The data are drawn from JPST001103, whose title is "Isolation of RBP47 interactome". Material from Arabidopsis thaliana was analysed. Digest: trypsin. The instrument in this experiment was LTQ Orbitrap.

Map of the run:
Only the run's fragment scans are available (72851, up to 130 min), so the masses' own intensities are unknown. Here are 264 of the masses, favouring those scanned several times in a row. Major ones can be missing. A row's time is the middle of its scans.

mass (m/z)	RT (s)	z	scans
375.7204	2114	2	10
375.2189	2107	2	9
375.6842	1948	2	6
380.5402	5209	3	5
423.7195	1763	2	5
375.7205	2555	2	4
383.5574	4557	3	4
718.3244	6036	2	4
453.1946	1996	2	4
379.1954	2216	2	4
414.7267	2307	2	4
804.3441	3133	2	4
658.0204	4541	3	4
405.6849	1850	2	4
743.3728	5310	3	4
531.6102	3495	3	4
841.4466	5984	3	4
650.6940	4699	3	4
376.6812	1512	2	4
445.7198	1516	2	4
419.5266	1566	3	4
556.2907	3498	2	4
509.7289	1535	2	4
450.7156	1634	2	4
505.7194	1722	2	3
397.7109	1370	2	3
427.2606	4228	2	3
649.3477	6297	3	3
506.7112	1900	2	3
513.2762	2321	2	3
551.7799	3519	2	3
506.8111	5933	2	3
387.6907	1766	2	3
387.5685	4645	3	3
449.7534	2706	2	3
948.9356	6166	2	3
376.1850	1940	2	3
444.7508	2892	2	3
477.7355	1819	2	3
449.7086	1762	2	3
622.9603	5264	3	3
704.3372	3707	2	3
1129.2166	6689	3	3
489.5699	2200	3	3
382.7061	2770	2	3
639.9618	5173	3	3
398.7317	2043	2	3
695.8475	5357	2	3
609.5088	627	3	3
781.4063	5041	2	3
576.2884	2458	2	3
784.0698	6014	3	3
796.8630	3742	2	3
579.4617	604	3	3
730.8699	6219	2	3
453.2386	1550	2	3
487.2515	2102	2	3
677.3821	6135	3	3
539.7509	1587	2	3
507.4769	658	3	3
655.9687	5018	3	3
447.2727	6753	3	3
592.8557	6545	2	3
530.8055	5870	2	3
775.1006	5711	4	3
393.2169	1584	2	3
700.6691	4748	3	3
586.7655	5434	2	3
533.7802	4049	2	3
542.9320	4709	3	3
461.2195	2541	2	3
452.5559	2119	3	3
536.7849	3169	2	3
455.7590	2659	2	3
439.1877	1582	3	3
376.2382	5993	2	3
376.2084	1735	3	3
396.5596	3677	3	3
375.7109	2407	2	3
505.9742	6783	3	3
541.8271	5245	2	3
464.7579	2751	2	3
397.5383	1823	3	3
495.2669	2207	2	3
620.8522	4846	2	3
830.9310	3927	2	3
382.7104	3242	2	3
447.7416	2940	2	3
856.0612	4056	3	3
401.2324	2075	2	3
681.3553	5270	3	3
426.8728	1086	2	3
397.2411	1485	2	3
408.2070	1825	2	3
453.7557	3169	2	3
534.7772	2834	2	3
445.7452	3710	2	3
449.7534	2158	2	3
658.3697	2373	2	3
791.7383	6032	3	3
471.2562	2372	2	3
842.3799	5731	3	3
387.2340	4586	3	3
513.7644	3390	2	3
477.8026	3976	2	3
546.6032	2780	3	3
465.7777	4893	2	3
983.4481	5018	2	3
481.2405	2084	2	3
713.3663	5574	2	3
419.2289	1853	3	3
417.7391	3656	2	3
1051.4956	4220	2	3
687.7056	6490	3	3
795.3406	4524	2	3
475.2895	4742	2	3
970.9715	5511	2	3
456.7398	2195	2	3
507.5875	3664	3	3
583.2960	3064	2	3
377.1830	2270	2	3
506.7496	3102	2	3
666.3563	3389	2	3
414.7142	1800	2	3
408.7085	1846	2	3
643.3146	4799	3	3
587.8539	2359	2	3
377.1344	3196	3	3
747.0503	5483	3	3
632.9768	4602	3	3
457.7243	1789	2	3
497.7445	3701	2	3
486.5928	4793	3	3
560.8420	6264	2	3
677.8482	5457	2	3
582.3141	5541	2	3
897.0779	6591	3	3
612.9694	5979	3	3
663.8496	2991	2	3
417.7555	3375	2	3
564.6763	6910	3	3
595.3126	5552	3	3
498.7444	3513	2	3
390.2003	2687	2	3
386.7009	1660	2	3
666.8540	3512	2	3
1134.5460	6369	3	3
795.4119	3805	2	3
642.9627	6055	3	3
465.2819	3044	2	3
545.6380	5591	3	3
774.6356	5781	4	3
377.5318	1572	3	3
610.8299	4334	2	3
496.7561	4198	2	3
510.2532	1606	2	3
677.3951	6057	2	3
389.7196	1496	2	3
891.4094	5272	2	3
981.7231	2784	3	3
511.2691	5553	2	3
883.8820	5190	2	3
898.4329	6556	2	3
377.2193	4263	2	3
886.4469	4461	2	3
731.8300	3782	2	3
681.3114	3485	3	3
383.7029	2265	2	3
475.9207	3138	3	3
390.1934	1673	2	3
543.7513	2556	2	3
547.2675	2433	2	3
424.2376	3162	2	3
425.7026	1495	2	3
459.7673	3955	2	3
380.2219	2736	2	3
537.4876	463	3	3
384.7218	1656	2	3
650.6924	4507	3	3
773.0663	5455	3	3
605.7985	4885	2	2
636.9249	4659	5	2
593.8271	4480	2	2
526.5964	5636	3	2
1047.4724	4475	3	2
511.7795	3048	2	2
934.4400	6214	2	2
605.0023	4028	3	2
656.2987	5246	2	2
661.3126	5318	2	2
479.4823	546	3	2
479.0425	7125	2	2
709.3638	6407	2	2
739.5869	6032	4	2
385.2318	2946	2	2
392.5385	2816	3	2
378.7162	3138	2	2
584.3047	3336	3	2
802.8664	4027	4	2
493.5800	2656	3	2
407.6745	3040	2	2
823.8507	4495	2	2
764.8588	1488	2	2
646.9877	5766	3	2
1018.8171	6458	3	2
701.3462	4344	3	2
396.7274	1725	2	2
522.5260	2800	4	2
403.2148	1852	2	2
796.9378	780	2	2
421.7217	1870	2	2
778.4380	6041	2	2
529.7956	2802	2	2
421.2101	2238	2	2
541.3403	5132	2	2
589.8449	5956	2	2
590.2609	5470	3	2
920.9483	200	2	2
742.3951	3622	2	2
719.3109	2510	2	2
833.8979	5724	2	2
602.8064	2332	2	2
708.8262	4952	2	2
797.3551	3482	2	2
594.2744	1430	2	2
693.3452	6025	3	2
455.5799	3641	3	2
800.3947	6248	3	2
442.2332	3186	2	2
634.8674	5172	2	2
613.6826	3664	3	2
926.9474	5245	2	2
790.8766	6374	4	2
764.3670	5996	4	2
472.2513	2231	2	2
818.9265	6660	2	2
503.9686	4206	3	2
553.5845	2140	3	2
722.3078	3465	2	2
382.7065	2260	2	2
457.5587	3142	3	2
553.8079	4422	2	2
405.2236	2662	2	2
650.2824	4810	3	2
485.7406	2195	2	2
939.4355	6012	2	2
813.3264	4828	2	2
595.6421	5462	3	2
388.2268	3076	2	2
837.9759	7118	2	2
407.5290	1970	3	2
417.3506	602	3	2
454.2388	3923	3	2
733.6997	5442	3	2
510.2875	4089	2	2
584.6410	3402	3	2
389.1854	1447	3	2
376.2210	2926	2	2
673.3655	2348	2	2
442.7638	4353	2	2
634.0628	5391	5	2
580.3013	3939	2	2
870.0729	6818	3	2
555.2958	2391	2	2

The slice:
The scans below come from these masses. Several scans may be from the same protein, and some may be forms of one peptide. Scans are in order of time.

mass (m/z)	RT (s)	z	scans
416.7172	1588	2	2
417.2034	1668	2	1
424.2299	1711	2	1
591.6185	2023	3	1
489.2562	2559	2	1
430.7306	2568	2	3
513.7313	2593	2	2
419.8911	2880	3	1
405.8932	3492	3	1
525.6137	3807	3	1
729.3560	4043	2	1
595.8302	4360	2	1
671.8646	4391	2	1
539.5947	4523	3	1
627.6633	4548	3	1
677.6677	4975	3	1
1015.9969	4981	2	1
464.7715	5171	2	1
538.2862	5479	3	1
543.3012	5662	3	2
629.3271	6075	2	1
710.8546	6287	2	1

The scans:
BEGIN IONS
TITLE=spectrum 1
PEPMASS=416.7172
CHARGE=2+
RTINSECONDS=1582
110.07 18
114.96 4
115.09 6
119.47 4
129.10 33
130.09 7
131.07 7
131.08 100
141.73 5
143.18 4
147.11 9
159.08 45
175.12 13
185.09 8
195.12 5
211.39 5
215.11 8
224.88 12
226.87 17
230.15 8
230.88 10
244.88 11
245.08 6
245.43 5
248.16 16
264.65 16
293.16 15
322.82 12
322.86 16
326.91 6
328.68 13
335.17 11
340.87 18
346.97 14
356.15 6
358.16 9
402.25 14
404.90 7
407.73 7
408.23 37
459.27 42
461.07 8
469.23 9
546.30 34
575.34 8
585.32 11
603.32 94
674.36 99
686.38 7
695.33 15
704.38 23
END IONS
Suggested sequence: SAAGSGGLGR (prob. 0.99)
Matched peaks: 131.08 a2, 674.36 y8, 603.32 y7, 159.08 b2, 459.27 y5, 546.30 y6, 264.65 y6-18^2, 293.16 y7-18^2, 402.25 y4, 328.68 y8-18^2, 175.12 y1, 215.11 y2-17

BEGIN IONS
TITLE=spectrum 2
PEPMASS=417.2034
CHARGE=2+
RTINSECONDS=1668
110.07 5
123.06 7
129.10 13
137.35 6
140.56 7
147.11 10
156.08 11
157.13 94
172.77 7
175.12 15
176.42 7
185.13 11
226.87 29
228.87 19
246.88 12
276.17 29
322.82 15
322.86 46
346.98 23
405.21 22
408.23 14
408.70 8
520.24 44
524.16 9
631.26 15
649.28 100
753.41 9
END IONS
Suggested sequence: ALEDETR (prob. 0.90)
Source protein: V-type proton ATPase catalytic subunit A (VHA-A, O23654)
Matched peaks: 649.28 y5, 157.13 a2, 520.24 y4, 276.17 y2, 405.21 y3, 631.26 y5-18, 175.12 y1, 185.13 b2

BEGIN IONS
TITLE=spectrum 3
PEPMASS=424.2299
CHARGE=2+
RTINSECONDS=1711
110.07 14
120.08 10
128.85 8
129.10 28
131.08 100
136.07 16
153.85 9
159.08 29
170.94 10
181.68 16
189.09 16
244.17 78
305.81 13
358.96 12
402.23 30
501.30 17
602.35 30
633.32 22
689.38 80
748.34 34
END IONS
Suggested sequence: SASTVSAPK (prob. 0.99)
Source protein: 3-oxoacyl-[acyl-carrier-protein] synthase I, chloroplastic (KAS1, P52410)
Matched peaks: 131.08 a2, 689.38 y7, 244.17 y2, 602.35 y6, 402.23 y4, 159.08 b2, 129.10 y1-18, 501.30 y5, 189.09 internal-ST

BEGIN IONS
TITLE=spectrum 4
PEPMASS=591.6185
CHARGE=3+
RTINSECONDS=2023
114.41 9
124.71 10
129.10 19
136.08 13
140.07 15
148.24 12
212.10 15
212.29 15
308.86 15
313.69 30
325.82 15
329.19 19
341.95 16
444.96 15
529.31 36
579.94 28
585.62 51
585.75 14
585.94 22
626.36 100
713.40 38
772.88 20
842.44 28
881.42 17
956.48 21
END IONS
Suggested sequence: QTGEGTDKNESPTVGPR (prob. 0.90)
Source protein: WD-40 repeat-containing protein MSI4 (MSI4, O22607)
Matched peaks: 626.36 y6, 585.62 precursor-18^3, 713.40 y7, 529.31 y5, 313.69 y6^2, 842.44 y8, 585.94 precursor-17^3, 956.48 y9, 329.19 y3, 212.10 b2-18

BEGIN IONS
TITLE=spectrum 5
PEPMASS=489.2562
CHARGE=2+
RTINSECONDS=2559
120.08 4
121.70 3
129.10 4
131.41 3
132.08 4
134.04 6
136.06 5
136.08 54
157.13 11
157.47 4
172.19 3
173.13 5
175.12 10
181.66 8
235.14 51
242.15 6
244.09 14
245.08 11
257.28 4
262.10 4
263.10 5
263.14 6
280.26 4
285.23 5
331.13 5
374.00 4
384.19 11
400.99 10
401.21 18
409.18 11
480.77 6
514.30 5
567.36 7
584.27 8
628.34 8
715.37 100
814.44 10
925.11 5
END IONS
Suggested sequence: YVSNLPER (prob. 0.99)
Source protein: Protein TPLATE (TPLATE, F4J8D3)
Matched peaks: 715.37 y6, 136.08 immonium Y, 235.14 a2, 401.21 y3, 384.19 y3-17, 814.44 y7, 175.12 y1, 628.34 y5, 263.14 b2, 514.30 y4

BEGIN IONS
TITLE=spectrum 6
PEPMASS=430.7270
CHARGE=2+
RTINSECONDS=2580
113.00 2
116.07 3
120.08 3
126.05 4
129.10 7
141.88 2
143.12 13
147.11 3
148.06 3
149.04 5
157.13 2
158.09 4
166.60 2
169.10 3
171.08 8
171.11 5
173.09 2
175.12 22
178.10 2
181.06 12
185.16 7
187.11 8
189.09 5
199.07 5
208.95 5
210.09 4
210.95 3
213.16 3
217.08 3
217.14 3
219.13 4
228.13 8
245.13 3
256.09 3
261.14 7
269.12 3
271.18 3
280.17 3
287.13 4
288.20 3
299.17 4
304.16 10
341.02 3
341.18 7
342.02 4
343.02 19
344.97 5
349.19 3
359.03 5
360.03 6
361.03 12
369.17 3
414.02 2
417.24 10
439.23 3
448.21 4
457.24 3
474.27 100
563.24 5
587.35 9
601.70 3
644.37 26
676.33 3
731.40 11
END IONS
Suggested sequence: ESGLGLER (prob. 0.99)
Source protein: Clathrin heavy chain 1 (CHC1, Q0WNJ6) (or a close relative)
Matched peaks: 474.27 y4, 644.37 y6, 175.12 y1, 143.12 internal-GL-28, 731.40 y7, 304.16 y2, 417.24 y3, 587.35 y5, 228.13 internal-GLG, 199.07 b2-18, 189.09 a2, 171.11 internal-GL, 287.13 y2-17, 158.09 y1-17, 217.08 b2, 369.17 b4-18, 457.24 y4-17, 256.09 b3-18

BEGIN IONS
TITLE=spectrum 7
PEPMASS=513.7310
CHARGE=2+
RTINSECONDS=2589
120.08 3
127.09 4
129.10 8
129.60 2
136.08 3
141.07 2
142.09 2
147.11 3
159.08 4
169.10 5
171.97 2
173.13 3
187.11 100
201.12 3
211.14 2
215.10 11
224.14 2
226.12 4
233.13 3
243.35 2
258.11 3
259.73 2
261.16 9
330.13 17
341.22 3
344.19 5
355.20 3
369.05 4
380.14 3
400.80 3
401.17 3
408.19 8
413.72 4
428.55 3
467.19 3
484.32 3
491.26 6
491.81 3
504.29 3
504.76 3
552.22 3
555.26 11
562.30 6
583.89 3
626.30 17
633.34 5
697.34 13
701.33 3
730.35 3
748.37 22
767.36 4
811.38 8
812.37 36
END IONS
Suggested sequence: DVDAAFM[+15.9949]NK (prob. 0.95)
Matched peaks: 187.11 a2, 812.37 y7, 748.37 y7-64, 626.30 y5, 330.13 b3, 697.34 y6, 215.10 b2, 555.26 y4, 261.16 y2, 408.19 y3, 129.10 y1-18, 562.30 y5-64, 491.26 y4-64, 344.19 y3-64, 401.17 b4, 147.11 y1, 120.08 immonium F, 258.11 internal-DAA

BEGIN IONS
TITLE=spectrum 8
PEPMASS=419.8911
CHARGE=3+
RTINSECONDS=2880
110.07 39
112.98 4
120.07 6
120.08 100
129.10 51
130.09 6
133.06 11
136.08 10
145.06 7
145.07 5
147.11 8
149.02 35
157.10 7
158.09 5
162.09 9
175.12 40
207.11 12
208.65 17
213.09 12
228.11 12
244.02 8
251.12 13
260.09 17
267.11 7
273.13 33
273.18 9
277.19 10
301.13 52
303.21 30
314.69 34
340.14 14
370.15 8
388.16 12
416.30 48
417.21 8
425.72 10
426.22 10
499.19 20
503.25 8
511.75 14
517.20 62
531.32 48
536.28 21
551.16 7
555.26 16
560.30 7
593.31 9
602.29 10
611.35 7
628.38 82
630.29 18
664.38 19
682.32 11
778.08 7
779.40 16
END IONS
Suggested sequence: HYSELPDIKR (prob. 0.99)
Source protein: Clathrin heavy chain 1 (CHC1, Q0WNJ6) (or a close relative)
Matched peaks: 628.38 y5, 517.20 b4, 301.13 b2, 531.32 y4, 416.30 y3, 175.12 y1, 110.07 immonium H, 314.69 y5^2, 273.13 a2, 303.21 y2, 499.19 b4-18, 630.29 b5, 208.65 y3^2, 213.09 internal-PD, 388.16 b3, 136.08 immonium Y, 602.29 a5, 370.15 b3-18, 611.35 y5-17, 158.09 y1-17

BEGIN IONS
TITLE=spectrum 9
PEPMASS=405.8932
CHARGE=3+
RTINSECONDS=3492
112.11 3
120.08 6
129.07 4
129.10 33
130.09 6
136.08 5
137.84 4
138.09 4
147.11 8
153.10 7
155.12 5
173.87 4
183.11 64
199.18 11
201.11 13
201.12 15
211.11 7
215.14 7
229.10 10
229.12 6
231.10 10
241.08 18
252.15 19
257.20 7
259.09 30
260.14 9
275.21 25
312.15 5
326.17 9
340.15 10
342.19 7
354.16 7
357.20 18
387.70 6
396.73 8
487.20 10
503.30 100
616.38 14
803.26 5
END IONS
Suggested sequence: EVEEIIPMKK (prob. 0.99)
Source protein: Protein HEAT INTOLERANT 4 (HIT4, A2RVJ8)
Matched peaks: 503.30 y4, 129.10 y1-18, 259.09 internal-EE, 275.21 y2, 252.15 y4^2, 357.20 internal-PMK, 241.08 internal-EE-18, 201.12 a2, 616.38 y5, 201.11 internal-PM-28, 340.15 b3-18, 487.20 b4, 231.10 internal-EE-28, 229.10 internal-PM, 260.14 internal-MK, 147.11 y1, 211.11 b2-18, 257.20 y2-18, 130.09 y1-17, 229.12 b2

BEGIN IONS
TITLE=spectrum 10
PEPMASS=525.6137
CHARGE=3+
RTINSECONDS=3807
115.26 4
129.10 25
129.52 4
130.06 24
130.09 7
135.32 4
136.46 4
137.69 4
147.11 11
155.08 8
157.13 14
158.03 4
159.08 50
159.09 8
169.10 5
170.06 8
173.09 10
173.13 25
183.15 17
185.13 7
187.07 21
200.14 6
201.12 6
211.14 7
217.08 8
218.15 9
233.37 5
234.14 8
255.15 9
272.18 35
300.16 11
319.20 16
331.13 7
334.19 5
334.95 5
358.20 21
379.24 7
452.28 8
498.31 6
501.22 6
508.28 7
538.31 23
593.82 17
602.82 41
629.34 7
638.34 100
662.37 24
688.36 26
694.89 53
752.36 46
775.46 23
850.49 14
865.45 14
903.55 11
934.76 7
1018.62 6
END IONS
Suggested sequence: DALAEGDKITLETAK (prob. 0.99)
Source protein: V-type proton ATPase catalytic subunit A (VHA-A, O23654)
Matched peaks: 638.34 y12^2, 694.89 y13^2, 159.08 a2, 602.82 y11^2, 129.10 y1-18, 662.37 y6, 775.46 y7, 538.31 y10^2, 187.07 b2, 593.82 y11-18^2, 319.20 y3, 157.13 internal-AL-28, 147.11 y1, 300.16 b3, 903.55 y8, 173.09 internal-TA, 218.15 y2, 452.28 y8^2, 155.08 internal-TA-18, 185.13 internal-AL, 629.34 y12-18^2, 130.09 y1-17, 201.12 y2-17, 200.14 y2-18

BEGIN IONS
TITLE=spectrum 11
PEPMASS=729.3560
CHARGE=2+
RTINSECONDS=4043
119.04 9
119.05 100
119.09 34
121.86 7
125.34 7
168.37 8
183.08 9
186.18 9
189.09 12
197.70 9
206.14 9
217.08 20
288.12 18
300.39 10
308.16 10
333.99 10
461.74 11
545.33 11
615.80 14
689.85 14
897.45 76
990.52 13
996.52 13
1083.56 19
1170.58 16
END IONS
Suggested sequence: SEASSVGGFYAINR (prob. 0.90)
Source protein: Clathrin heavy chain 1 (CHC1, Q0WNJ6) (or a close relative)
Matched peaks: 897.45 y8, 217.08 b2, 1083.56 y10, 288.12 b3, 1170.58 y11, 996.52 y9, 189.09 a2

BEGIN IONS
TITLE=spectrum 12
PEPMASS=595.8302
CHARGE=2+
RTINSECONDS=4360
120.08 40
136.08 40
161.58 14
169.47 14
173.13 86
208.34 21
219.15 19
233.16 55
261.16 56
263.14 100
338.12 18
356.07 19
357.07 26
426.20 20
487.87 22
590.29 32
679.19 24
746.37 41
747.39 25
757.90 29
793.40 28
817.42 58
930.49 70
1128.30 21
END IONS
Suggested sequence: FLIAGVGQETR (prob. 0.90)
Source protein: U3 snoRNP-associated protein-like YAO (YAO, Q9M0V4)
Matched peaks: 930.49 y9, 817.42 y8, 261.16 b2, 233.16 a2, 746.37 y7, 120.08 immonium F, 590.29 y5

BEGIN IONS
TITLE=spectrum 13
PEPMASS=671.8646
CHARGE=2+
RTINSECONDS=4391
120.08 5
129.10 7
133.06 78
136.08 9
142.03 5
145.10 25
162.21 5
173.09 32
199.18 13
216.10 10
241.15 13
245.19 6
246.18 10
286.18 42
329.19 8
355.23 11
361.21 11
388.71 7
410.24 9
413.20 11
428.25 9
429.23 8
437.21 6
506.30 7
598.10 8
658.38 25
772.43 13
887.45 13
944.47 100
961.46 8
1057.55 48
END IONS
Suggested sequence: TALLGDNPSIDVK (prob. 0.99)
Source protein: ATP synthase subunit gamma, mitochondrial (ATPC, Q96250)
Matched peaks: 944.47 y9, 1057.55 y10, 286.18 b3, 173.09 b2, 145.10 a2, 658.38 y6, 772.43 y7, 887.45 y8, 361.21 y3, 413.20 internal-PSID, 355.23 internal-ALLG, 246.18 y2, 129.10 y1-18

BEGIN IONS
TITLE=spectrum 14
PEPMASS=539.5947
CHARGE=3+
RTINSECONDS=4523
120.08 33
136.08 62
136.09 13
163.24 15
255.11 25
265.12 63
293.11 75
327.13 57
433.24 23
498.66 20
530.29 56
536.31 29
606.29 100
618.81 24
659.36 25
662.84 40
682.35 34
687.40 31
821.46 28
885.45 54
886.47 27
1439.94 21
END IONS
Suggested sequence: YELPNDPETFVHR (prob. 0.90)
Source protein: DEAD-box ATP-dependent RNA helicase 3, chloroplastic (RH3, Q8L7S8)
Matched peaks: 606.29 y10^2, 293.11 b2, 265.12 a2, 136.08 immonium Y, 327.13 internal-PND, 885.45 y7, 662.84 y11^2, 120.08 immonium F, 659.36 y5

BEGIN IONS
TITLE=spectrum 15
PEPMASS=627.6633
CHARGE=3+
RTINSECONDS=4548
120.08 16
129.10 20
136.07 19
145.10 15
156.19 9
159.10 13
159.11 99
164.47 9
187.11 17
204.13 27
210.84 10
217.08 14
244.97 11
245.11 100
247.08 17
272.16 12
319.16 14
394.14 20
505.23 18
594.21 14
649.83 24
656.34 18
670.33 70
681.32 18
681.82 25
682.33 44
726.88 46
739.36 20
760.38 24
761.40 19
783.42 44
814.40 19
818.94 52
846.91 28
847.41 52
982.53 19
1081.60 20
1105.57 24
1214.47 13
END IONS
Suggested sequence: KLVTEADGYQPHLIAPE (prob. 0.90)
Source protein: Phragmoplastin DRP1A (DRP1A, P42697)
Matched peaks: 245.11 y2, 670.33 b12^2, 818.94 b15^2, 726.88 b13^2, 783.42 b14^2, 136.07 immonium Y

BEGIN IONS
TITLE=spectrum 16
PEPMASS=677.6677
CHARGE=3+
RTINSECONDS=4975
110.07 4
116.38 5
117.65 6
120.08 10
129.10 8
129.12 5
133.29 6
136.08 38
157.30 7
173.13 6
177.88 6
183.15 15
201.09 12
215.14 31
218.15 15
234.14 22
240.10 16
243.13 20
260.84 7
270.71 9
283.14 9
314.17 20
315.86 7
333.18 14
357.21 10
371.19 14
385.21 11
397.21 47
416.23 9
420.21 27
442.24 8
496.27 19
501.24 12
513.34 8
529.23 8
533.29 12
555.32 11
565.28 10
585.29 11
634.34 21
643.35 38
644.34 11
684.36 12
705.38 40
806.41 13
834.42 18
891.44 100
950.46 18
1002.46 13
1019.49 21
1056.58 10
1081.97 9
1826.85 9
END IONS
Suggested sequence: LEAAVAEAEQQGEATLSDAK (prob. 0.99)
Matched peaks: 891.44 y9, 705.38 y7, 215.14 a2, 420.21 y4, 634.34 y6, 1019.49 y10, 314.17 b3, 243.13 b2, 950.46 y19-18^2, 834.42 y8, 218.15 y2, 371.19 internal-EAAV, 333.18 y3, 1002.46 y10-17, 533.29 y5, 501.24 y10-18^2, 684.36 b7, 201.09 internal-EA, 555.32 b6, 385.21 b4, 357.21 a4, 565.28 y11-18^2, 129.10 y1-18

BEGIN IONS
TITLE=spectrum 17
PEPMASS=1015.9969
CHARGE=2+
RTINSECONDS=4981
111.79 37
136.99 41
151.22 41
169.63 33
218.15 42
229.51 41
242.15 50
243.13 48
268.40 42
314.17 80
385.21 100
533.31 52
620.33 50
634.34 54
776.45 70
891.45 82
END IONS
The same neutral mass as scan 16, at another charge and at about the same time. Recurring here: scan 16's b2, b4, y2, y6 and y9.
Suggested sequence: LEAAVAEAEQQGEATLSDAK (prob. 0.90)
Matched peaks: 385.21 b4, 891.45 y9, 634.34 y6, 242.15 internal-AAV, 243.13 b2, 218.15 y2

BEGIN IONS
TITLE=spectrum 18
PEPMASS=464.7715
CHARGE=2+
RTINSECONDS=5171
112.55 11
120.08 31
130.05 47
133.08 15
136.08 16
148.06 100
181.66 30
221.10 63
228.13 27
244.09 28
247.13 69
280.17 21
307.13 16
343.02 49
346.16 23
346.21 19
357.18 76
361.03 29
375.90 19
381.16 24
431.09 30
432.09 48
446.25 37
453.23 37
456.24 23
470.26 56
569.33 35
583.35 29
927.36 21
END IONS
Suggested sequence: INELLVVE (prob. 0.99)
Source protein: Small ribosomal subunit protein uS4c (rps4, P56799)
Matched peaks: 148.06 y1, 357.18 b3, 247.13 y2, 470.26 b4, 130.05 y1-18, 453.23 b4-17, 583.35 b5, 244.09 internal-NE, 228.13 b2

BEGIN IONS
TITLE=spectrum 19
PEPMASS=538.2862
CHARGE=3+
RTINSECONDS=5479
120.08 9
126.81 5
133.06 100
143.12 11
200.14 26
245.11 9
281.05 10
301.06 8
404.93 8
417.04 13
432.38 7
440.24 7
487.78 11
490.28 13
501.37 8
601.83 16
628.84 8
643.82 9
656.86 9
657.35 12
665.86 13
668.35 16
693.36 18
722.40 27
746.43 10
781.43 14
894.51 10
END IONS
Suggested sequence: NIEFSQLIIDHQR (prob. 0.99)
Source protein: Nuclear-pore anchor (NUA, A4GSN8)
Matched peaks: 200.14 a2, 693.36 y11^2, 668.35 y5, 781.43 y6, 894.51 y7, 120.08 immonium F, 628.84 y10^2, 440.24 y3

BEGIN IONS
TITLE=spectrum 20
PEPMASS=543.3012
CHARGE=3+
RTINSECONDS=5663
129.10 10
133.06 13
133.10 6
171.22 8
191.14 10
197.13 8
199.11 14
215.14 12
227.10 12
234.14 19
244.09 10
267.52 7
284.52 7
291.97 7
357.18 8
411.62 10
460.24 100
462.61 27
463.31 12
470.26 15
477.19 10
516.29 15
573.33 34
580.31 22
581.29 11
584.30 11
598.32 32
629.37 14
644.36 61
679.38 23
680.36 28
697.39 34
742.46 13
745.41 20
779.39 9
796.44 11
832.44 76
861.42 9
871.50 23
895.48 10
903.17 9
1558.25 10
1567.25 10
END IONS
Suggested sequence: QLIDQVVSTALPESK (prob. 0.99)
Source protein: Clathrin heavy chain 1 (CHC1, Q0WNJ6) (or a close relative)
Matched peaks: 460.24 y4, 832.44 y8, 644.36 y6, 697.39 b6, 573.33 y5, 598.32 b5, 680.36 b6-17, 679.38 b6-18, 580.31 b5-18, 745.41 y7, 234.14 y2, 470.26 b4, 199.11 internal-PE-28, 227.10 internal-PE, 581.29 b5-17, 129.10 y1-18, 244.09 internal-DQ, 357.18 internal-IDQ

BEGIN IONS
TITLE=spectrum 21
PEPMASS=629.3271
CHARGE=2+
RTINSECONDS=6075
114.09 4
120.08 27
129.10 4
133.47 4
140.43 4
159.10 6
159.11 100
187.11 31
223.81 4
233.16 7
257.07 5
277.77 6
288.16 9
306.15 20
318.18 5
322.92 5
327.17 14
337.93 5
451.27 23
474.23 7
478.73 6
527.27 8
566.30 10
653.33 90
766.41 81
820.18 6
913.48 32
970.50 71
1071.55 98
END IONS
Suggested sequence: SVTGFLSDLYR (prob. 0.99)
Source protein: DEAD-box ATP-dependent RNA helicase 3, chloroplastic (RH3, Q8L7S8)
Matched peaks: 159.11 a2, 1071.55 y9, 653.33 y5, 766.41 y6, 970.50 y8, 913.48 y7, 187.11 b2, 120.08 immonium F, 451.27 y3, 306.15 internal-TGF, 327.17 y5^2, 288.16 b3, 527.27 y9-18^2, 474.23 b5-18, 318.18 internal-GFL

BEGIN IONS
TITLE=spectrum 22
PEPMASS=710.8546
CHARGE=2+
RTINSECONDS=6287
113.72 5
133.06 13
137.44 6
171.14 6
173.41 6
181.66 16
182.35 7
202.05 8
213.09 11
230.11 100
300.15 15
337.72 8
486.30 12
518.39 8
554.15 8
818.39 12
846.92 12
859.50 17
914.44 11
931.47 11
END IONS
Suggested sequence: LGEIEEFILM[+15.9949]PN (prob. 0.85)
Source protein: Clathrin heavy chain 1 (CHC1, Q0WNJ6) (or a close relative)
Matched peaks: 230.11 y2, 300.15 b3, 818.39 b7, 931.47 b8, 213.09 y2-17

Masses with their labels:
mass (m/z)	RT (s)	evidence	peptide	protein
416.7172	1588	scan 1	SAAGSGGLGR	-
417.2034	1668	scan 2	ALEDETR	VHA-A
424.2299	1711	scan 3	SASTVSAPK	KAS1
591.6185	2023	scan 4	QTGEGTDKNESPTVGPR	MSI4
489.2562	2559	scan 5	YVSNLPER	TPLATE
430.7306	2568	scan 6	ESGLGLER	CHC1 (or a close relative)
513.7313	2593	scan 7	DVDAAFM[+15.9949]NK	-
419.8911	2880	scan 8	HYSELPDIKR	CHC1 (or a close relative)
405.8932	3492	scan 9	EVEEIIPMKK	HIT4
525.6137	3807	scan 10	DALAEGDKITLETAK	VHA-A
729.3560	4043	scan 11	SEASSVGGFYAINR	CHC1 (or a close relative)
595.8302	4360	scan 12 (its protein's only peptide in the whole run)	FLIAGVGQETR	YAO (rests on one peptide)
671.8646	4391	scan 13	TALLGDNPSIDVK	ATPC
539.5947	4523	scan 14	YELPNDPETFVHR	RH3
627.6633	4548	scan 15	KLVTEADGYQPHLIAPE	DRP1A
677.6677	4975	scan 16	LEAAVAEAEQQGEATLSDAK	-
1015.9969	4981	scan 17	LEAAVAEAEQQGEATLSDAK	-
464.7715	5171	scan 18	INELLVVE	rps4
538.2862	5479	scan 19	NIEFSQLIIDHQR	NUA
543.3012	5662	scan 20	QLIDQVVSTALPESK	CHC1 (or a close relative)
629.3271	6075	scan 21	SVTGFLSDLYR	RH3
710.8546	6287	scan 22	LGEIEEFILM[+15.9949]PN	CHC1 (or a close relative)

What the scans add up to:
- Scans 2 and 10: 2 peptides of V-type proton ATPase catalytic subunit A (VHA-A, O23654). These scans cover residues 502-516 and 617-623 of its 623 residues.
- Scans 6, 8, 11, 20 and 22: 5 peptides of Clathrin heavy chain 1 (CHC1, Q0WNJ6). These scans cover residues 320-333, 643-652, 983-997, 1197-1208 and 1318-1325 of its 1705 residues. Each could also come from a close relative.
- Scans 14 and 21: 2 peptides of DEAD-box ATP-dependent RNA helicase 3, chloroplastic (RH3, Q8L7S8). These scans cover residues 425-437 and 569-579 of its 748 residues.